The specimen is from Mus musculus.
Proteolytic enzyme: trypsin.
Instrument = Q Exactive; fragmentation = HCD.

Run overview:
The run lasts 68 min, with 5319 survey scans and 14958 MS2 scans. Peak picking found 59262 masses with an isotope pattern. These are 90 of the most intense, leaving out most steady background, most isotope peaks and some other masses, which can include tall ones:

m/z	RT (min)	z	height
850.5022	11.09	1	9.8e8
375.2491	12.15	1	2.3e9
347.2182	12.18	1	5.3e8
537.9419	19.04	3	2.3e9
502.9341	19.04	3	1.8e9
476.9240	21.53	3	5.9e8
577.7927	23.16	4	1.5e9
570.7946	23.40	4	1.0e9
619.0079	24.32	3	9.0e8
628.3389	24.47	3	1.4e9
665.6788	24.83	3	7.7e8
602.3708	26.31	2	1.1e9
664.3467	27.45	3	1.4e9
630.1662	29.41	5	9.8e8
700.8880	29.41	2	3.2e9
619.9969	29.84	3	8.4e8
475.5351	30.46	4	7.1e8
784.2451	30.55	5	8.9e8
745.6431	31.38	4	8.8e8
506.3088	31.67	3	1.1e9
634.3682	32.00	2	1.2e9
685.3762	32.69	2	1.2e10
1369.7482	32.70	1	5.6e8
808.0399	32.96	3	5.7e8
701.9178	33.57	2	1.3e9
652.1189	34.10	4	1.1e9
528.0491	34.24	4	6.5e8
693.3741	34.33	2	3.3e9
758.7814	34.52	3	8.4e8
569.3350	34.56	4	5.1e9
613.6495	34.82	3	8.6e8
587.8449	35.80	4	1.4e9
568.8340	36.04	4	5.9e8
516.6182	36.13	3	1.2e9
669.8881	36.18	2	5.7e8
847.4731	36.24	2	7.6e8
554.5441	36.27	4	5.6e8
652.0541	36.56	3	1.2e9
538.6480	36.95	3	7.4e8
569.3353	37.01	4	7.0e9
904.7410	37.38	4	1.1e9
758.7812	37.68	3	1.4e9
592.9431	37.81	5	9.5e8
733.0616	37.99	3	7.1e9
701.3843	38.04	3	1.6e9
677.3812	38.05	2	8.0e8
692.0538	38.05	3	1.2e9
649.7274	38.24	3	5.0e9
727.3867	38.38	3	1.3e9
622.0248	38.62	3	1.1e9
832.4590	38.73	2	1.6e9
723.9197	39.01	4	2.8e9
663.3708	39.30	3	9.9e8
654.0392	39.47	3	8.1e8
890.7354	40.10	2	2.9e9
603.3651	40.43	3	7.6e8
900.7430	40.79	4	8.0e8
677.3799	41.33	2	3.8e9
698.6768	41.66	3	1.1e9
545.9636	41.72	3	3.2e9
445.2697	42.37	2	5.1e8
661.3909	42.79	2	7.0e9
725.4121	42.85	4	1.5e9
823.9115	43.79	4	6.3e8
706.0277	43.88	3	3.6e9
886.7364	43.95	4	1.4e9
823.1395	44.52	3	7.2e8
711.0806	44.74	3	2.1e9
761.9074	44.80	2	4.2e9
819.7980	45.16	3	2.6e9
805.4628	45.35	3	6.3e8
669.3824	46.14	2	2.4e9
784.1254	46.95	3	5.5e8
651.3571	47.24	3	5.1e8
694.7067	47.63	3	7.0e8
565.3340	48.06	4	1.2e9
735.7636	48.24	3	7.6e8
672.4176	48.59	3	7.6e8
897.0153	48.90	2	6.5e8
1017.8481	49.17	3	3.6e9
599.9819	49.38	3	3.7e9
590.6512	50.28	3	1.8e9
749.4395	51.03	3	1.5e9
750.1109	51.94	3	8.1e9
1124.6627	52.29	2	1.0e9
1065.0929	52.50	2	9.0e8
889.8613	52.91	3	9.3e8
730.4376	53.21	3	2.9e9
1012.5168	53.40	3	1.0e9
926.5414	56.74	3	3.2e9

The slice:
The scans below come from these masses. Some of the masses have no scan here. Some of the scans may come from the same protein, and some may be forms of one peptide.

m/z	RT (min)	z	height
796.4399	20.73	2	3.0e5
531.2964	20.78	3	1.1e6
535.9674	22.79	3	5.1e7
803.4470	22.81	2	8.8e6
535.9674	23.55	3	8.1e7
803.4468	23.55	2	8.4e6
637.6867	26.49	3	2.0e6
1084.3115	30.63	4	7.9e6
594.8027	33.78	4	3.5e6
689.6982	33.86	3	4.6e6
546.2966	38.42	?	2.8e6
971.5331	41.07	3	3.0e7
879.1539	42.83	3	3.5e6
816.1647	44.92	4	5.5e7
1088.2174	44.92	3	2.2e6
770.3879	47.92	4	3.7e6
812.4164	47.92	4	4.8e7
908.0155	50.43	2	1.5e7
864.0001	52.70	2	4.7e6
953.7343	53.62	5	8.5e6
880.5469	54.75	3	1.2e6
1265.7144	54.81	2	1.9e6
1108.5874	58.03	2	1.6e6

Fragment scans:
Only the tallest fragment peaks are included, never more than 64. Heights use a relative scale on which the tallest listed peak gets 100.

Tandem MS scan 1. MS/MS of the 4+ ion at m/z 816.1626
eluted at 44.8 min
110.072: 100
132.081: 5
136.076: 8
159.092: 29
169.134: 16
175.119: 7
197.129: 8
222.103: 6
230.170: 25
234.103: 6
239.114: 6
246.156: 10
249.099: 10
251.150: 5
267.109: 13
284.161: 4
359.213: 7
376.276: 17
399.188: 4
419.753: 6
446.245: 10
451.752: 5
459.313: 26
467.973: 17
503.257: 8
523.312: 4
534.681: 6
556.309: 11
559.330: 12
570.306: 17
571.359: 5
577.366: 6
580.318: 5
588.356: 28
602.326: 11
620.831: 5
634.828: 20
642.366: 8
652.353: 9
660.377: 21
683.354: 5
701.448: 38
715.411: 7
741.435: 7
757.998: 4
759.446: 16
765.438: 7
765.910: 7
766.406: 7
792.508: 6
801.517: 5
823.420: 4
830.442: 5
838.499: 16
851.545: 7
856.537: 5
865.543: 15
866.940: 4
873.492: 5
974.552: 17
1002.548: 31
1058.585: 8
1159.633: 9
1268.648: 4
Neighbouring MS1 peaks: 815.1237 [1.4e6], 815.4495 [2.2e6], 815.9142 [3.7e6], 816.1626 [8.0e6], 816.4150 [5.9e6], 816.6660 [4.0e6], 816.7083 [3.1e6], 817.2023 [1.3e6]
Interpretation: (tmt)-ESITVGWHEPVSN(deam)GGSAVTGYHLEM(ox)K(tmt) at M+1
Conf.: 0.90
Protein: Titin (Ttn, A2ASS6)
Peaks accounted for: immonium H = 110.072 | immonium Y = 136.076 | immonium W = 159.092 | internal-PV-CO = 169.134 | internal-PV = 197.129 | tag ion = 230.170 | internal-HE-CO = 239.114 | internal-HE-H2O = 249.099 | internal-HL = 251.150 | internal-HE = 267.109 | internal-PVS = 284.161 | b1 = 359.213 | y1 = 376.276 | internal-PVSN(deam) = 399.188 | y5-CH4SO 2+ = 419.753 | b2 = 446.245 | y5 2+ = 451.752 | y2-CH4SO = 459.313 | y2 = 523.312 | b3 = 559.330 | b8 2+ = 570.306 | y3-CH4SO = 588.356 | b9 2+ = 634.828 | b4-H2O = 642.366 | y3 = 652.353 | b4 = 660.377 | b10 2+ = 683.354 | b5-H2O = 741.435 | b5 = 759.446 | y4 = 765.438 | y5-CH4SO = 838.499 | a7 = 974.552 | b7 = 1002.548 | y7-CH4SO = 1058.585 | y8-CH4SO = 1159.633 | b9 = 1268.648

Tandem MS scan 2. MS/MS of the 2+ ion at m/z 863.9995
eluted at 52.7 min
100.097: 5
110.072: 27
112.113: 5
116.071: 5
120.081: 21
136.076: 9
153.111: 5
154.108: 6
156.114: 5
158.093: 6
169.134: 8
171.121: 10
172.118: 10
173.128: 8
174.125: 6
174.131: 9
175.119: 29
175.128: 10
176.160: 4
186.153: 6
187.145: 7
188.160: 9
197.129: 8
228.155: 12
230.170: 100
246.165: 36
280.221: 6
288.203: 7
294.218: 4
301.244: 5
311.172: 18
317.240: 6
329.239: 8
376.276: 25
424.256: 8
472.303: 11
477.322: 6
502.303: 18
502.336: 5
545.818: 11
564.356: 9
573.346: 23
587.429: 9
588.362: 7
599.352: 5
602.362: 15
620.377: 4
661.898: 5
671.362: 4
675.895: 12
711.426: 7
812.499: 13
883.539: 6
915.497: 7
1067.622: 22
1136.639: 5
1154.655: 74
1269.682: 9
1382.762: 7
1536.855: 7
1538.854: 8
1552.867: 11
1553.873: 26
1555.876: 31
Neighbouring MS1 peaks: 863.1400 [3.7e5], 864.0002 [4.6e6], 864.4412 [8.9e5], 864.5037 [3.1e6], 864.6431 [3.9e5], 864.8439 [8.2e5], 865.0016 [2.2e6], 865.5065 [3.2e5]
Interpretation: no reliable match

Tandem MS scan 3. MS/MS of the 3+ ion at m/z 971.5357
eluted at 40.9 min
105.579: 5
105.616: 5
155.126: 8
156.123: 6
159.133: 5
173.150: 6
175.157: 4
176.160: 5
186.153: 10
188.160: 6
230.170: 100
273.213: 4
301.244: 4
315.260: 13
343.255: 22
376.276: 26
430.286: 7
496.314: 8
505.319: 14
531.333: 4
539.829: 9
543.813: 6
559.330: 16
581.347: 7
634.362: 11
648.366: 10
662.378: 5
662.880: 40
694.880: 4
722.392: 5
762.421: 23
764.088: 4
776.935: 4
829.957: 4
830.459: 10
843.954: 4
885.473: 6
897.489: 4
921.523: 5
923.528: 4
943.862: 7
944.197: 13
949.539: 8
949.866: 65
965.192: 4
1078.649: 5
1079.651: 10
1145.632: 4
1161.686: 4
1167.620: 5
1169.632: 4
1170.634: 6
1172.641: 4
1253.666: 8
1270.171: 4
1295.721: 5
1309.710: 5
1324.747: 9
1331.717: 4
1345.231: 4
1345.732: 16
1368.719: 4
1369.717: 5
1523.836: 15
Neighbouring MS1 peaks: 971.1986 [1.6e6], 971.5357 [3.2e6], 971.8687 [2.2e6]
Interpretation: (tmt)-LSEYK(tmt)SELDYM(ox)SK(tmt)EEK(tmt) at M+1
Conf.: 0.99
Protein: Titin (Ttn, A2ASS6)
Peaks accounted for: tag ion = 230.170 | a1 = 315.260 | b1 = 343.255 | y1 = 376.276 | b2 = 430.286 | y4 2+ = 496.314 | y2 = 505.319 | a3 = 531.333 | y5 2+ = 539.829 | b3 = 559.330 | y3 = 634.362 | b7 2+ = 648.366 | y7-CH4SO 2+ = 662.880 | y7 2+ = 694.880 | b4 = 722.392 | b9 2+ = 762.421 | b10 2+ = 843.954 | precursor-CH4SO 3+ = 949.866 | precursor-H2O 3+ = 965.192 | y5 = 1078.649 | b5 = 1079.651 | y6-CH4SO = 1161.686 | b7 = 1295.721 | y7-CH4SO = 1324.747 | b9 = 1523.836

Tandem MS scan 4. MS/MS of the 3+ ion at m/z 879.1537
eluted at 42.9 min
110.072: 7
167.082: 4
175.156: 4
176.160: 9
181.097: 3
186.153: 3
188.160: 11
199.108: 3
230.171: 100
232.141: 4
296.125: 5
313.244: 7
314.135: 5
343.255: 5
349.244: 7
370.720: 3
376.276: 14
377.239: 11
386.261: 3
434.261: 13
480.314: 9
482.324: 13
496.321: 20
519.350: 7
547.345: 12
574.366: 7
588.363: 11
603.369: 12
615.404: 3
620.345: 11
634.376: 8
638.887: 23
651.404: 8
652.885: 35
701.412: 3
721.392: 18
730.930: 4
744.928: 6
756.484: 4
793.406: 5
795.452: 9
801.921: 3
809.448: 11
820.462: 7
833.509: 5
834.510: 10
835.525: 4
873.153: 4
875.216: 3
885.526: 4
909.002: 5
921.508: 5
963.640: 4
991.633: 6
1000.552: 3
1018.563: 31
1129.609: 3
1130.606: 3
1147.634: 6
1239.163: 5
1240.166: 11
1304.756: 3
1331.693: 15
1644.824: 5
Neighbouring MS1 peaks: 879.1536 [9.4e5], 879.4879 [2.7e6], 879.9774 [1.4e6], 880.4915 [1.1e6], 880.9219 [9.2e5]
Interpretation: (tmt)-FGLSK(tmt)PSEPSEPTVTK(tmt)ED
Conf.: 0.99
Protein: Titin (Ttn, A2ASS6)
Peaks accounted for: internal-PT-H2O = 181.097 | internal-PT = 199.108 | tag ion = 230.171 | internal-PSE-H2O = 296.125 | internal-PSE = 314.135 | a1 = 349.244 | b1 = 377.239 | b2 = 434.261 | b5 2+ = 496.321 | a3 = 519.350 | b3 = 547.345 | b7 2+ = 588.363 | internal-GLSK(tmt) = 615.404 | y3 = 620.345 | b4 = 634.376 | b8 2+ = 652.885 | b9 2+ = 701.412 | y4 = 721.392 | b10 2+ = 744.928 | internal-PTVTK(tmt) = 756.484 | b11 2+ = 809.448 | y5 = 820.462 | precursor-H2O 3+ = 873.153 | internal-PTVTK(tmt)E = 885.526 | y6 = 921.508 | a5 = 963.640 | b5 = 991.633 | y7-H2O = 1000.552 | y7 = 1018.563 | b8 = 1304.756 | y10 = 1331.693 | y13 = 1644.824

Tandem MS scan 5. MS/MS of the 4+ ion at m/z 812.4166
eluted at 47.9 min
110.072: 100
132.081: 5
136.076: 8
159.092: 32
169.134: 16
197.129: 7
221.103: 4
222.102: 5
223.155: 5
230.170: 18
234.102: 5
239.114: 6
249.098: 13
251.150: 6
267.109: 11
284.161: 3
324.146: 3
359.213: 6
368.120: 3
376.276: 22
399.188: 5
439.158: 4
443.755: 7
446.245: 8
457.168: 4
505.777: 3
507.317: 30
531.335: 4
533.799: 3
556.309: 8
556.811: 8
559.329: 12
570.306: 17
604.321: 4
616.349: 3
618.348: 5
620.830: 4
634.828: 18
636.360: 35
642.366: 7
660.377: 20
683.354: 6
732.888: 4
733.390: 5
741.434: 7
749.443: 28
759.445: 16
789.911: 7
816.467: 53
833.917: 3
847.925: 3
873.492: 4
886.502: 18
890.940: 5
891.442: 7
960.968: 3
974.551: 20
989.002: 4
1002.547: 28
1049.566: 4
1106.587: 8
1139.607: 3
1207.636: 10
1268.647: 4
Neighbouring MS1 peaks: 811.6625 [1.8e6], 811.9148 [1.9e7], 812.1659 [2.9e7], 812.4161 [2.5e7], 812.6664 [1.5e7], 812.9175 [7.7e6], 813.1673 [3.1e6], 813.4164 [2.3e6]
Interpretation: (tmt)-ESITVGWHEPVSN(deam)GGSAVTGYHLEMK(tmt) at M+2
Conf.: 0.90
Protein: Titin (Ttn, A2ASS6)
Peaks accounted for: immonium H = 110.072 | immonium Y = 136.076 | immonium W = 159.092 | internal-PV-CO = 169.134 | internal-PV = 197.129 | internal-HL-CO = 223.155 | tag ion = 230.170 | internal-HE-CO = 239.114 | internal-HE-H2O = 249.098 | internal-HL = 251.150 | internal-HE = 267.109 | internal-PVS = 284.161 | internal-WH = 324.146 | b1 = 359.213 | y1 = 376.276 | internal-PVSN(deam) = 399.188 | y5 2+ = 443.755 | b2 = 446.245 | y2 = 507.317 | a3 = 531.335 | b3 = 559.329 | b8 2+ = 570.306 | y8 2+ = 604.321 | y3-H2O = 618.348 | b9 2+ = 634.828 | y3 = 636.360 | b4-H2O = 642.366 | b4 = 660.377 | b10 2+ = 683.354 | b11 2+ = 732.888 | b11 2+ iso1 = 733.390 | b5-H2O = 741.434 | y4 = 749.443 | b5 = 759.445 | y13 2+ = 789.911 | b6 = 816.467 | b13 2+ = 833.917 | y5 = 886.502 | b15 2+ = 890.940 | b15 2+ iso1 = 891.442 | b17-H2O 2+ = 960.968 | a7 = 974.551 | y17 2+ = 989.002 | b7 = 1002.547 | y6 = 1049.566 | y7 = 1106.587 | b8 = 1139.607 | y8 = 1207.636 | b9 = 1268.647

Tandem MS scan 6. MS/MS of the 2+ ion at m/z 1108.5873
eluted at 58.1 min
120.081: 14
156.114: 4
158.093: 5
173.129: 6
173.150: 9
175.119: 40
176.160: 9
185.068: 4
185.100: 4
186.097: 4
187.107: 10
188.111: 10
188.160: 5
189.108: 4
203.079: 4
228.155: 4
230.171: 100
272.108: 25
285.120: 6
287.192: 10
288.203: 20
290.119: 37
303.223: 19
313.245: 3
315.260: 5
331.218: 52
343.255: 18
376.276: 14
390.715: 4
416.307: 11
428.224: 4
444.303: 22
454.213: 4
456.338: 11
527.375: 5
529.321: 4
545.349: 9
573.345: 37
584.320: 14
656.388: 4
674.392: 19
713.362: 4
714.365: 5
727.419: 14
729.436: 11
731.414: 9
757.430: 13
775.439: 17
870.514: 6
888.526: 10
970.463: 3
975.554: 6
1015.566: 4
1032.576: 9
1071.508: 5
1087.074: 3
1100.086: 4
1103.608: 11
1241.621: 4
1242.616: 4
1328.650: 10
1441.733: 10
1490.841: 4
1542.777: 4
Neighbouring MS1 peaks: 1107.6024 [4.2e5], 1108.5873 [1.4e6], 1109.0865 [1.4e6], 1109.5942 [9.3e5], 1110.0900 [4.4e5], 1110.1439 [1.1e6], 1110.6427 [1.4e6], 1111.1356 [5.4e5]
Interpretation: (tmt)-TLETTISGLTAGEEYVFR
Conf.: 0.99
Protein: Titin (Ttn, A2ASS6)
Peaks accounted for: immonium F = 120.081 | y1-NH3 = 158.093 | y1 = 175.119 | tag ion = 230.171 | a1 = 303.223 | b1 = 331.218 | a2 = 416.307 | b2 = 444.303 | a3 = 545.349 | b3 = 573.345 | y4 = 584.320 | b4-H2O = 656.388 | b4 = 674.392 | y5 = 713.362 | b5-H2O = 757.430 | b5 = 775.439 | b6-H2O = 870.514 | b6 = 888.526 | y8 = 970.463 | b7 = 975.554 | b8 = 1032.576 | y9 = 1071.508 | y11 = 1241.621 | y11 iso1 = 1242.616 | y12 = 1328.650 | y13 = 1441.733 | y14 = 1542.777

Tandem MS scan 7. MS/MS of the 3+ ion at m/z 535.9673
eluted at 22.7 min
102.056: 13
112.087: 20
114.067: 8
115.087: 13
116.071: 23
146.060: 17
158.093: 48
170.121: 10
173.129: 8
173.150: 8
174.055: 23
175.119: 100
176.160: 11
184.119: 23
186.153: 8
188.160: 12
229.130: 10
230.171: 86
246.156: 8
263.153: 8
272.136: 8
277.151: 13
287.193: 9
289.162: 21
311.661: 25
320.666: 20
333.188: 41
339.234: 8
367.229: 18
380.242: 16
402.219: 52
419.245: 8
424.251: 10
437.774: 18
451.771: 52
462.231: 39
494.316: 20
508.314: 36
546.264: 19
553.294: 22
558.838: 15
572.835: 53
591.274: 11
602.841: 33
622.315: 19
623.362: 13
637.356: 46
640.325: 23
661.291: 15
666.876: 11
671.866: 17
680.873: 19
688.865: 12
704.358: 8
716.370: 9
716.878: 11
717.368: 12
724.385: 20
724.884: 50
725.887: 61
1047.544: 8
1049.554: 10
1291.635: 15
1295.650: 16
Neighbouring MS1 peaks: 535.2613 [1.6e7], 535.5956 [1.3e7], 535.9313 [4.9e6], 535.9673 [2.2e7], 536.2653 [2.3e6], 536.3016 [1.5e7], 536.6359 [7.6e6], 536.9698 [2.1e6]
Interpretation: (tmt)-GDK(tmt)E(me)IEESAR
Conf.: 0.90
Protein: Titin (Ttn, A2ASS6)
Peaks accounted for: immonium E = 102.056 | immonium R-NH3 = 112.087 | y1-NH3 = 158.093 | y1 = 175.119 | y2-NH3 = 229.130 | tag ion = 230.171 | y2 = 246.156 | b1 = 287.193 | y3 = 333.188 | b3 2+ = 380.242 | b2 = 402.219 | b4 2+ = 451.771 | y4 = 462.231 | b5 2+ = 508.314 | b6 2+ = 572.835 | y5 = 591.274 | y8 2+ = 602.841 | b7 2+ = 637.356 | b8-H2O 2+ = 671.866 | b8 2+ = 680.873 | y6 = 704.358

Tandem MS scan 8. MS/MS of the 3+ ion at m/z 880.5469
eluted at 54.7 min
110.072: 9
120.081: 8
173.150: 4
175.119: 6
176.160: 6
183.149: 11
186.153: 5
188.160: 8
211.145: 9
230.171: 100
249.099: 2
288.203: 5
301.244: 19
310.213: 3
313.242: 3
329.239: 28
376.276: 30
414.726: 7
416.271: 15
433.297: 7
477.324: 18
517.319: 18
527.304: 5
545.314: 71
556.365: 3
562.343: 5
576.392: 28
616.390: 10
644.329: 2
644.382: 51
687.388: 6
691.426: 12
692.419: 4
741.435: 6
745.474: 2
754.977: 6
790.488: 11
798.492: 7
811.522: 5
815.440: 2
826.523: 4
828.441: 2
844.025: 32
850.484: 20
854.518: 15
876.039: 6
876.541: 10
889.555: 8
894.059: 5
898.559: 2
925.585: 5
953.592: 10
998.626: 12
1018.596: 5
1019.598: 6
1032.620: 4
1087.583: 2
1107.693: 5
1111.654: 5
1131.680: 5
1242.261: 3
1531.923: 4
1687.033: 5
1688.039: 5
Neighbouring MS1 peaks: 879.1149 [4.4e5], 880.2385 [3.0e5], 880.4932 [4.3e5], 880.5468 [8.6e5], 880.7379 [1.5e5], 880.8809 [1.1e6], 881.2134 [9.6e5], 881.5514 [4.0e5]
Interpretation: (tmt)-VSEVPLVPTK(tmt)LEVVDVTK(tmt)
Conf.: 0.99
Protein: Titin (Ttn, A2ASS6)
Peaks accounted for: internal-PL-CO = 183.149 | internal-PL = 211.145 | tag ion = 230.171 | a1 = 301.244 | internal-VPL = 310.213 | b1 = 329.239 | y1 = 376.276 | b2 = 416.271 | y2 = 477.324 | a3 = 517.319 | b3-H2O = 527.304 | b3 = 545.314 | internal-PTK(tmt) = 556.365 | y3 = 576.392 | a4 = 616.390 | b4 = 644.382 | y4 = 691.426 | b5 = 741.435 | b10 2+ = 754.977 | y5 = 790.488 | internal-PTK(tmt)LE = 798.492 | b11 2+ = 811.522 | a6 = 826.523 | y11 2+ = 844.025 | b6 = 854.518 | b12 2+ = 876.039 | b12 2+ iso1 = 876.541 | y6 = 889.555 | b7 = 953.592 | y14 2+ = 998.626 | y7 = 1018.596 | y7 iso1 = 1019.598 | b15 2+ = 1032.620 | y8 = 1131.680 | y11 = 1687.033 | y11 iso1 = 1688.039

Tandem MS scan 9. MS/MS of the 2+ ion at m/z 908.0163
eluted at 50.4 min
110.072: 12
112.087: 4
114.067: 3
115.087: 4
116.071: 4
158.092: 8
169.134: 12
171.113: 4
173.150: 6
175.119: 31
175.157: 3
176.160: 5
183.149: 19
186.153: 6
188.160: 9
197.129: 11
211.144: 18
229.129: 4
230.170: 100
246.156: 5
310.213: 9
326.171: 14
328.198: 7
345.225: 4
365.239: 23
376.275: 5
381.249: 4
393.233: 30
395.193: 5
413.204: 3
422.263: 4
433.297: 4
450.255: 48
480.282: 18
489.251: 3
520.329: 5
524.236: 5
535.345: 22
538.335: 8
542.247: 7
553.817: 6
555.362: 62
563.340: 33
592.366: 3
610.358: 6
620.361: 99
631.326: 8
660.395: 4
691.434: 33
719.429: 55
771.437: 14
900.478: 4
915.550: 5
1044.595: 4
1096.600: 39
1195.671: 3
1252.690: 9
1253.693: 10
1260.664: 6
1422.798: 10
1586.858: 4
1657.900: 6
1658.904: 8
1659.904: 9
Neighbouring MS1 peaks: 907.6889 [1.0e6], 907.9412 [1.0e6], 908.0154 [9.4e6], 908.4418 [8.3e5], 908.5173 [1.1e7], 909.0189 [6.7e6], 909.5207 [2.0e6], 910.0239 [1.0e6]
Interpretation: (tmt)-YGLGVPVESEPIVAR
Conf.: 0.99
Protein: Titin (Ttn, A2ASS6)
Peaks accounted for: immonium R-NH3 = 112.087 | y1-NH3 = 158.092 | internal-VP-CO = 169.134 | internal-GL = 171.113 | y1 = 175.119 | internal-PI-CO = 183.149 | internal-VP = 197.129 | internal-PI = 211.144 | y2-NH3 = 229.129 | tag ion = 230.170 | y2 = 246.156 | internal-PIV = 310.213 | internal-PVE = 326.171 | y3-NH3 = 328.198 | y3 = 345.225 | a1 = 365.239 | internal-PIVA = 381.249 | b1 = 393.233 | internal-PVES = 413.204 | a2 = 422.263 | b2 = 450.255 | a3 = 535.345 | y5-NH3 = 538.335 | internal-PVESE = 542.247 | y5 = 555.362 | b3 = 563.340 | a4 = 592.366 | b4 = 620.361 | a5 = 691.434 | b5 = 719.429 | y7 = 771.437 | y8 = 900.478 | b7 = 915.550 | b8 = 1044.595 | y10 = 1096.600 | y11 = 1195.671 | y12 = 1252.690 | y12 iso1 = 1253.693 | b10 = 1260.664 | y14 = 1422.798

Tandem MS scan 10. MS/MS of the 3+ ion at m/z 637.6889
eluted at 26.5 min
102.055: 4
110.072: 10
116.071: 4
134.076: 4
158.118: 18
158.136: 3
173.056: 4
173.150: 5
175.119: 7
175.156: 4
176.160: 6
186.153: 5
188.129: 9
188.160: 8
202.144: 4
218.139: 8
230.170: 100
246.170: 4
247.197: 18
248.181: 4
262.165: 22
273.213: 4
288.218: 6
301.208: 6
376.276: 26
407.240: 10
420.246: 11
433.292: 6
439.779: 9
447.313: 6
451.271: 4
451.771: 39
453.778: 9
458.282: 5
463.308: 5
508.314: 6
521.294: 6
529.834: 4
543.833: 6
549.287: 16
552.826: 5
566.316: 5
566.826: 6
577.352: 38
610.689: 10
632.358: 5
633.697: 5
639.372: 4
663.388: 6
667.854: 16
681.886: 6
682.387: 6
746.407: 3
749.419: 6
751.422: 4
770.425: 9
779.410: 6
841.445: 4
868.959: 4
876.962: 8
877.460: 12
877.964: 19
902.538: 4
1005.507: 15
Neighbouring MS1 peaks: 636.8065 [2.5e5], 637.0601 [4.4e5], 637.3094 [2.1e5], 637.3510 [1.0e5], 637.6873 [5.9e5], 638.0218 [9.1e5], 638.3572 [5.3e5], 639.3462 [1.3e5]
Interpretation: (tmt)-W(kyn)EK(tmt)PESDGGSK(tmt)
Conf.: 0.90
Protein: Titin (Ttn, A2ASS6)
Peaks accounted for: immonium E = 102.055 | tag ion = 230.170 | y1 = 376.276 | b1 = 420.246 | b3 2+ = 453.778 | y2 = 463.308 | a2 = 521.294 | b2 = 549.287 | b5 2+ = 566.826 | y4 = 577.352 | b7 2+ = 667.854 | y9 2+ = 681.886 | y9 2+ iso1 = 682.387 | y10 2+ = 746.407 | y6 = 779.410 | y8 = 1005.507

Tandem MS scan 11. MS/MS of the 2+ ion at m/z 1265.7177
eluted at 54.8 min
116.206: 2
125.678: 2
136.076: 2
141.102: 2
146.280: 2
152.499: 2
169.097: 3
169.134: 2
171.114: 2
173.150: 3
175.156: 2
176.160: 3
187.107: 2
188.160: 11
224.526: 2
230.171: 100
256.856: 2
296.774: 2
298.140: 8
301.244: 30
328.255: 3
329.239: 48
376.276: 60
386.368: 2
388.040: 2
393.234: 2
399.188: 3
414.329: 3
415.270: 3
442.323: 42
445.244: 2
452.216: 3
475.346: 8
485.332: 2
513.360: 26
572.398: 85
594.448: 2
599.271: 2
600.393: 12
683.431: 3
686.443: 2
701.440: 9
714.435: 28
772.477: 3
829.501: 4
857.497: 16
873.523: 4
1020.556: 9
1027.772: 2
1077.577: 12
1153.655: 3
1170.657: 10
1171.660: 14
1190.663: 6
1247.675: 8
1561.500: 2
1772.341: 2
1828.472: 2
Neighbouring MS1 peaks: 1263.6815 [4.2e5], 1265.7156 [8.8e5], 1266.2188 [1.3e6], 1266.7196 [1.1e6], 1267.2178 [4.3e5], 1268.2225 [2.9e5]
Interpretation: (tmt)-VLASNE(me)YGIGLPAETAEPVK(tmt)
Conf.: 0.90
Protein: Titin (Ttn, A2ASS6)
Peaks accounted for: immonium Y = 136.076 | internal-PA-CO = 141.102 | internal-PA = 169.097 | internal-GI = 171.114 | tag ion = 230.171 | internal-PAE = 298.140 | a1 = 301.244 | b1 = 329.239 | y1 = 376.276 | internal-PAET = 399.188 | a2 = 414.329 | b2 = 442.323 | y2 = 475.346 | b3 = 513.360 | y3 = 572.398 | internal-PAETAE = 599.271 | b4 = 600.393 | y4-H2O = 683.431 | a5 = 686.443 | y4 = 701.440 | b5 = 714.435 | y5 = 772.477 | a6 = 829.501 | b6 = 857.497 | y6 = 873.523 | b7 = 1020.556 | b8 = 1077.577 | y9 = 1170.657 | y9 iso1 = 1171.660 | b9 = 1190.663 | b10 = 1247.675

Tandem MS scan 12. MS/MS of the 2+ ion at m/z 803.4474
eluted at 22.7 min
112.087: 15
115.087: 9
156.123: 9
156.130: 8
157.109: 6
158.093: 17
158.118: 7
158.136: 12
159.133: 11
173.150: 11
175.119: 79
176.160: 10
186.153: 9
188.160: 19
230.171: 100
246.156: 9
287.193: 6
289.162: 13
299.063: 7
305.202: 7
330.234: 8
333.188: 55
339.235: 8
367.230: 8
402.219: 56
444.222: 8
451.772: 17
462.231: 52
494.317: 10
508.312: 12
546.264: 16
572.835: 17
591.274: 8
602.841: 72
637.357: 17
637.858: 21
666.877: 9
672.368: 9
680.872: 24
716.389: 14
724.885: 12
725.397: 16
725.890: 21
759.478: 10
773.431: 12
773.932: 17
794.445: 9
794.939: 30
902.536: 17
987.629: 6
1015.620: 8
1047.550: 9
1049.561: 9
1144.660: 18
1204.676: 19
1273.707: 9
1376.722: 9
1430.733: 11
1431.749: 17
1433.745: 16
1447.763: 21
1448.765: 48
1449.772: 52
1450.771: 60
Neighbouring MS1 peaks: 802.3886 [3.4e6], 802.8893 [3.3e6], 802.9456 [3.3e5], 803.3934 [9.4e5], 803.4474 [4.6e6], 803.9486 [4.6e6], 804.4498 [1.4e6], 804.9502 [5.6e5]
Same neutral mass as scan 7, at another charge and at about the same time. Shared peaks include that scan's b7 2+, b8 2+, y1, y2, y3, y4, y5 and y8 2+.
Interpretation: (tmt)-GDK(tmt)E(me)IEESAR
Conf.: 0.90
Protein: Titin (Ttn, A2ASS6)
Peaks accounted for: immonium R-NH3 = 112.087 | y1-H2O = 157.109 | y1-NH3 = 158.093 | y1 = 175.119 | tag ion = 230.171 | y2 = 246.156 | b1 = 287.193 | y3 = 333.188 | b2 = 402.219 | y4-H2O = 444.222 | y4 = 462.231 | b5 2+ = 508.312 | b6 2+ = 572.835 | y5 = 591.274 | y8 2+ = 602.841 | b7 2+ = 637.357 | b7 2+ iso1 = 637.858 | b8 2+ = 680.872 | b9 2+ = 716.389 | b3 = 759.478 | precursor-H2O 2+ = 794.445 | precursor-NH3 2+ = 794.939 | b4 = 902.536 | a5 = 987.629 | b5 = 1015.620 | b6 = 1144.660 | y8 = 1204.676 | b7 = 1273.707

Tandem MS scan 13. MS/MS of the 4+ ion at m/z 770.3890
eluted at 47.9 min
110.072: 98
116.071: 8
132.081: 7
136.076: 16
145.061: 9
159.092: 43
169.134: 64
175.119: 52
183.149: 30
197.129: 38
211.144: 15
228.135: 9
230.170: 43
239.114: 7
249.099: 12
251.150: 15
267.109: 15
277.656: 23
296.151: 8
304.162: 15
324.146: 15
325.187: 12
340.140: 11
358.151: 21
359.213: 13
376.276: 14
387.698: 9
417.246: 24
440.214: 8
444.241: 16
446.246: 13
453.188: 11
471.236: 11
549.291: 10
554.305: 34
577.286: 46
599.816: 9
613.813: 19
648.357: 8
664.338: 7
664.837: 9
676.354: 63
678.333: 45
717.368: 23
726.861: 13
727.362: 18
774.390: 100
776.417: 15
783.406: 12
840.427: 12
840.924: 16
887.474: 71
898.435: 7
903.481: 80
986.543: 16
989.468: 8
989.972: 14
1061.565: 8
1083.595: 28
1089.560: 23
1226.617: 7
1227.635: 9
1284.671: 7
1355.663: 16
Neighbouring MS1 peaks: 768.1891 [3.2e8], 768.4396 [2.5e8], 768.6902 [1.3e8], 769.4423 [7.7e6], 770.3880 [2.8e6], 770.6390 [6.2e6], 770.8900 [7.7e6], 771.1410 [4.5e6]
Interpretation: (tmt)-ESMVVQWHEPINN(deam)GGSPVIGYHLER
Conf.: 0.85
Alternatives: (tmt)-ESMVVQWHEPIN(deam)NGGSPVIGYHLER (0.10)
Protein: Titin (Ttn, A2ASS6)
Peaks accounted for (first sequence): immonium H = 110.072 | immonium Y = 136.076 | internal-GS = 145.061 | immonium W = 159.092 | internal-PV-CO = 169.134 | y1 = 175.119 | internal-PI-CO = 183.149 | internal-PV = 197.129 | internal-PI = 211.144 | internal-VQ = 228.135 | tag ion = 230.170 | internal-HE-CO = 239.114 | internal-HE-H2O = 249.099 | internal-HL = 251.150 | internal-HE = 267.109 | y4 2+ = 277.656 | internal-WH-CO = 296.151 | y2 = 304.162 | internal-WH = 324.146 | internal-PIN = 325.187 | internal-GYH = 358.151 | b1 = 359.213 | y6 2+ = 387.698 | y3 = 417.246 | internal-PINN(deam) = 440.214 | y7 2+ = 444.241 | b2 = 446.246 | internal-WHE = 453.188 | internal-IGYH = 471.236 | a3 = 549.291 | y4 = 554.305 | b3 = 577.286 | b8 2+ = 613.813 | a4 = 648.357 | b4 = 676.354 | b9 2+ = 678.333 | y5 = 717.368 | b10 2+ = 726.861 | b10 2+ iso1 = 727.362 | y6 = 774.390 | b11 2+ = 783.406 | b12 2+ = 840.427 | b12 2+ iso1 = 840.924 | y7 = 887.474 | b6 = 903.481 | y8 = 986.543 | b16-H2O 2+ = 989.468 | b16-NH3 2+ = 989.972 | a7 = 1061.565 | y9 = 1083.595 | b7 = 1089.560 | b8 = 1226.617 | y12 = 1284.671 | b9 = 1355.663

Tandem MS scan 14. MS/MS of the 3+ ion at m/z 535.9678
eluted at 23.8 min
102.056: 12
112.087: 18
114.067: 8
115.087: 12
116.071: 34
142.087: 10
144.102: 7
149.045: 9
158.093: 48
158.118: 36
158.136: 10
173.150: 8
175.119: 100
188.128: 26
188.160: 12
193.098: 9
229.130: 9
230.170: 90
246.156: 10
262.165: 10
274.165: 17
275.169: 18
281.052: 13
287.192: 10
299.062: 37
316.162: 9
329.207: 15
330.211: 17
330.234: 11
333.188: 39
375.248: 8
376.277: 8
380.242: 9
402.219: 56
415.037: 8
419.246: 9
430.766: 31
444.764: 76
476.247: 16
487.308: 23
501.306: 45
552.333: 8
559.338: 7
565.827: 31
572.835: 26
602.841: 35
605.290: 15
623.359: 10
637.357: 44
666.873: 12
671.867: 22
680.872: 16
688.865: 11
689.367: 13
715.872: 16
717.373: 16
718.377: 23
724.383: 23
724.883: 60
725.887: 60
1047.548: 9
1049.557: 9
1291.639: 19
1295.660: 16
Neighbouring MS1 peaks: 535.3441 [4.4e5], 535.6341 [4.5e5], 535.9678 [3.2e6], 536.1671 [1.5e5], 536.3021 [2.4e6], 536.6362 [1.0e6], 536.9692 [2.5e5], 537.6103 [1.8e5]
The same neutral mass as scan 12, at another charge. A modification may sit on another residue here, which would move the fragments between the two sites. The peaks in common include scan 12's b1, b2, b7 2+, b8 2+, y1, y2, y3 and y8 2+.
Interpretation: (tmt)-GDK(tmt)EIEE(me)SAR
Conf.: 0.90
Protein: Titin (Ttn, A2ASS6)
Peaks accounted for: immonium E = 102.056 | immonium R-NH3 = 112.087 | y1-NH3 = 158.093 | y1 = 175.119 | y2-NH3 = 229.130 | tag ion = 230.170 | y2 = 246.156 | b1 = 287.192 | y3-NH3 = 316.162 | y3 = 333.188 | b3 2+ = 380.242 | b2 = 402.219 | b4 2+ = 444.764 | y4 = 476.247 | internal-K(tmt)E = 487.308 | b5 2+ = 501.306 | b6 2+ = 565.827 | y8 2+ = 602.841 | y5 = 605.290 | b7 2+ = 637.357 | b8-H2O 2+ = 671.867 | b8 2+ = 680.872 | y6 = 718.377

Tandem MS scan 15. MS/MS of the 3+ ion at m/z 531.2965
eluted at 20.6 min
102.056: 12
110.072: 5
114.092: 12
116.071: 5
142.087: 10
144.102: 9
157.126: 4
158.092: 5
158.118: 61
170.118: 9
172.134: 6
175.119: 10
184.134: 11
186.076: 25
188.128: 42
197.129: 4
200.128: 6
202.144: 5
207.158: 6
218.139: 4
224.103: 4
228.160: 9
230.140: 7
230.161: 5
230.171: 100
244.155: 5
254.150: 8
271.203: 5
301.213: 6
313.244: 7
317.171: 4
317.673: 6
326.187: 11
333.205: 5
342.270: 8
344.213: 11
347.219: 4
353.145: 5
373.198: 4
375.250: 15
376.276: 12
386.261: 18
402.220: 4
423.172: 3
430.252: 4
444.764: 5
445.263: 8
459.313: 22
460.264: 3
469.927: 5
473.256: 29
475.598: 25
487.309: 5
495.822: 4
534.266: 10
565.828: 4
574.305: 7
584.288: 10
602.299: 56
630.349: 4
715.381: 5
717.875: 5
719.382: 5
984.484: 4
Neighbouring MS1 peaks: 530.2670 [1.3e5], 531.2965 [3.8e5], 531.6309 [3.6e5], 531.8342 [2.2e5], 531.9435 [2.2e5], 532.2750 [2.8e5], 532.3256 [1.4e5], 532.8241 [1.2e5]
Relative to scan 7, the neutral mass is about 14.01 Da lighter. Recurring here: that scan's b2 and y1. Moved by the same mass, divided by the ion's charge: that scan's b4 2+ to 444.764, b6 2+ to 565.828, b7 2+ to 630.349.
Interpretation: (tmt)-GDK(tmt)EIEESAR
Conf.: 0.90
Protein: Titin (Ttn, A2ASS6)
Peaks accounted for: immonium E = 102.056 | y1-NH3 = 158.092 | y1 = 175.119 | tag ion = 230.171 | b2 = 402.220 | b4 2+ = 444.764 | b6 2+ = 565.828 | b7 2+ = 630.349

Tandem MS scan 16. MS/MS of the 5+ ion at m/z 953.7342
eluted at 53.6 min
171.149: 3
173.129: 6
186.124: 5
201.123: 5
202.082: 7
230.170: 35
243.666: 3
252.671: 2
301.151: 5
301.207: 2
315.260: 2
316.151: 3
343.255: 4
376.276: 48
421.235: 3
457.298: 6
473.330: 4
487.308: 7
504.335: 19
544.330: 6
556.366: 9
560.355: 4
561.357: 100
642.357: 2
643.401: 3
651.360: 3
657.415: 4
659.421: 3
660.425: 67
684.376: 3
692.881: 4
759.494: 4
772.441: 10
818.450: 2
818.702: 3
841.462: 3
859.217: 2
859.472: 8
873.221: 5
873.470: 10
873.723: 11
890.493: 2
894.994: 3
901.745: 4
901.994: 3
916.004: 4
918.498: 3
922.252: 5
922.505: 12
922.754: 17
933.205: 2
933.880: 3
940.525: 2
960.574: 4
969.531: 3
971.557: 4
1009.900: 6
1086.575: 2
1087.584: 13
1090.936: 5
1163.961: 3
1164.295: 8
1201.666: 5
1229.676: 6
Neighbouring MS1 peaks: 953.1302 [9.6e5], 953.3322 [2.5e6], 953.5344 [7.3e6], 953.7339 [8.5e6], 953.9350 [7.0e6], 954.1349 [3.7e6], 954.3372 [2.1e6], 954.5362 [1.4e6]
Interpretation: (tmt)-INVTDSLDLTTLSIK(tmt)ETHK(tmt)DDGGQYGITVSNVVGQK(tmt) at M+2
Conf.: 0.98
Protein: Titin (Ttn, A2ASS6)
Peaks accounted for: internal-VT-CO = 173.129 | internal-VT = 201.123 | internal-SN = 202.082 | tag ion = 230.170 | y2 2+ = 252.671 | internal-VSN = 301.151 | a1 = 315.260 | internal-VTD = 316.151 | b1 = 343.255 | y1 = 376.276 | b2 = 457.298 | y2-NH3 = 487.308 | y2 = 504.335 | y3-NH3 = 544.330 | b3 = 556.366 | y3 = 561.357 | y4-NH3 = 643.401 | b4 = 657.415 | y4 = 660.425 | y5 = 759.494 | b5 = 772.441 | b6-H2O = 841.462 | b6 = 859.472 | y7 = 960.574 | b20 3+ = 971.557 | b21 3+ = 1009.900 | b8 = 1087.584 | b26 3+ = 1163.961 | b26 3+ iso1 = 1164.295 | b27 3+ = 1201.666

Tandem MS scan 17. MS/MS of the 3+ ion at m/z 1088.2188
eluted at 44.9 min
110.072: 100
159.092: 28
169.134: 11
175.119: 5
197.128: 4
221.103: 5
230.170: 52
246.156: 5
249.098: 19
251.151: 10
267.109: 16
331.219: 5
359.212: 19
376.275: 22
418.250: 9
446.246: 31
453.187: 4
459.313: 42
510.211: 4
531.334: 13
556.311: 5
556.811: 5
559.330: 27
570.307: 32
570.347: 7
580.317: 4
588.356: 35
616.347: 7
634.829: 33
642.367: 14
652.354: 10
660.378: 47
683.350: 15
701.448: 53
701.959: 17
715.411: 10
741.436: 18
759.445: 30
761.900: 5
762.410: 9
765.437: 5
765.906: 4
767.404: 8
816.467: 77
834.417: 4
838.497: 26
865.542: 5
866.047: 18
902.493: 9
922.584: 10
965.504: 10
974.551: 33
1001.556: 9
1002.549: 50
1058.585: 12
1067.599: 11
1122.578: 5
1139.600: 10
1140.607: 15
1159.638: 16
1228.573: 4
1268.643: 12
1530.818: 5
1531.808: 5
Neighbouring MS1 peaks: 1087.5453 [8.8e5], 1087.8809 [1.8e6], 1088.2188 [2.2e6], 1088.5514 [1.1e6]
Interpretation: (tmt)-ESITVGWHEPVSN(deam)GGSAVTGYHLEM(ox)K(tmt) at M+2
Conf.: 0.90
Protein: Titin (Ttn, A2ASS6)
Peaks accounted for: immonium H = 110.072 | immonium W = 159.092 | internal-PV-CO = 169.134 | internal-PV = 197.128 | tag ion = 230.170 | internal-HE-H2O = 249.098 | internal-HL = 251.151 | internal-HE = 267.109 | a1 = 331.219 | b1 = 359.212 | y1 = 376.275 | a2 = 418.250 | b2 = 446.246 | internal-WHE = 453.187 | y2-CH4SO = 459.313 | internal-GWHE = 510.211 | a3 = 531.334 | b3 = 559.330 | b8 2+ = 570.307 | y3-CH4SO = 588.356 | b9 2+ = 634.829 | b4-H2O = 642.367 | y3 = 652.354 | b4 = 660.378 | b10 2+ = 683.350 | b5-H2O = 741.436 | b5 = 759.445 | y4 = 765.437 | b12-H2O 2+ = 767.404 | b6 = 816.467 | y5-CH4SO = 838.497 | y5 = 902.493 | a7 = 974.551 | y6-CH4SO = 1001.556 | b7 = 1002.549 | y7-CH4SO = 1058.585 | y7 = 1122.578 | b8 = 1139.600 | b8 iso1 = 1140.607 | y8-CH4SO = 1159.638 | b9 = 1268.643 | y13-CH4SO = 1530.818

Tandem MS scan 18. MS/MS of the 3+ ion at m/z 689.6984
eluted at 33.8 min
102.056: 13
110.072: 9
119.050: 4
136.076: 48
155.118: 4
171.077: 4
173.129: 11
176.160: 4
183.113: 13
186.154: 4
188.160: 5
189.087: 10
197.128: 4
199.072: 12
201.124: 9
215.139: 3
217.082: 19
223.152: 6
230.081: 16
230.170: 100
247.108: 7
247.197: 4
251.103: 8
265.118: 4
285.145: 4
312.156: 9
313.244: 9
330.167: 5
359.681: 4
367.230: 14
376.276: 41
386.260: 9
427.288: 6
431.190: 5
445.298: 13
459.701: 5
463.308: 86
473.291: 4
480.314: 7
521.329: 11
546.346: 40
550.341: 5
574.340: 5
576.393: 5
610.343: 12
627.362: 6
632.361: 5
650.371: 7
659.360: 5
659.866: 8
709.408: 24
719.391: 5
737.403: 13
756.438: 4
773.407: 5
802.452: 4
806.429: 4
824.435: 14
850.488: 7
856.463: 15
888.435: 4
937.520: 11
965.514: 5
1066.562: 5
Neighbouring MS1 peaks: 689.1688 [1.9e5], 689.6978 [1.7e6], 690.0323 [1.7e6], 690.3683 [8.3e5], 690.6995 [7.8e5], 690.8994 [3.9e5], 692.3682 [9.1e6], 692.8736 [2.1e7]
Interpretation: LSEYK(tmt)SELDYM(ox)SK(tmt)
Conf.: 0.99
Protein: Titin (Ttn, A2ASS6)
Peaks accounted for: immonium E = 102.056 | immonium Y = 136.076 | a2 = 173.129 | b2-H2O = 183.113 | b2 = 201.124 | y2-H2O 2+ = 223.152 | tag ion = 230.170 | b3-H2O = 312.156 | b3 = 330.167 | y1 = 376.276 | y2-H2O = 445.298 | y2 = 463.308 | y3-CH4SO = 546.346 | internal-K(tmt)SE = 574.340 | y3 = 610.343 | internal-EYK(tmt)-H2O = 632.361 | internal-EYK(tmt) = 650.371 | y4-CH4SO = 709.408 | internal-SEYK(tmt) = 737.403 | y4 = 773.407 | y5-CH4SO = 824.435 | b5 = 850.488 | y5 = 888.435 | b6 = 937.520 | b7 = 1066.562

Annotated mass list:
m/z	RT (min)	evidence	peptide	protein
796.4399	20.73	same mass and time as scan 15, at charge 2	(tmt)-GDK(tmt)EIEESAR	Ttn
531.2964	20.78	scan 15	(tmt)-GDK(tmt)EIEESAR	Ttn
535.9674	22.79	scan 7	(tmt)-GDK(tmt)E(me)IEESAR	Ttn
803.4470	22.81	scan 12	(tmt)-GDK(tmt)E(me)IEESAR	Ttn
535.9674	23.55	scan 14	(tmt)-GDK(tmt)EIEE(me)SAR	Ttn
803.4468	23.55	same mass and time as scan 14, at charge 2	(tmt)-GDK(tmt)EIEE(me)SAR	Ttn
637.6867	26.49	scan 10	(tmt)-W(kyn)EK(tmt)PESDGGSK(tmt)	Ttn
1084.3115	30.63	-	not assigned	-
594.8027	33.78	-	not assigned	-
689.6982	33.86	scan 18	LSEYK(tmt)SELDYM(ox)SK(tmt)	Ttn
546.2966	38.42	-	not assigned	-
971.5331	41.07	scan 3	(tmt)-LSEYK(tmt)SELDYM(ox)SK(tmt)EEK(tmt) at M+1	Ttn
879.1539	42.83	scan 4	(tmt)-FGLSK(tmt)PSEPSEPTVTK(tmt)ED	Ttn
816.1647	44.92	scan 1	(tmt)-ESITVGWHEPVSN(deam)GGSAVTGYHLEM(ox)K(tmt) at M+1	Ttn
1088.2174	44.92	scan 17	(tmt)-ESITVGWHEPVSN(deam)GGSAVTGYHLEM(ox)K(tmt) at M+2	Ttn
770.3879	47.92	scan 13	(tmt)-ESMVVQWHEPINN(deam)GGSPVIGYHLER (site uncertain)	Ttn
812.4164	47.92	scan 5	(tmt)-ESITVGWHEPVSN(deam)GGSAVTGYHLEMK(tmt) at M+2	Ttn
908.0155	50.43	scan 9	(tmt)-YGLGVPVESEPIVAR	Ttn
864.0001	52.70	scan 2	not assigned	-
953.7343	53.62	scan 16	(tmt)-INVTDSLDLTTLSIK(tmt)ETHK(tmt)DDGGQYGITVSNVVGQK(tmt) at M+2	Ttn
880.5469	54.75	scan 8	(tmt)-VSEVPLVPTK(tmt)LEVVDVTK(tmt)	Ttn
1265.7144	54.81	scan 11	(tmt)-VLASNE(me)YGIGLPAETAEPVK(tmt)	Ttn
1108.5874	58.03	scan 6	(tmt)-TLETTISGLTAGEEYVFR	Ttn

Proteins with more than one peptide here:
- Scans 1, 3, 4, 5, 6, 7, 8, 9, 10, 11, 12, 13, 14, 15, 16, 17 and 18: 12 peptides of Titin (Ttn, A2ASS6). These scans cover residues 25065-25100, 25226-25250, 25451-25460, 27061-27080, 27105-27115, 27139-27156, 28473-28498, 31009-31023, 31420-31437, 32989-33006 and 34004-34019 of its 35213 residues.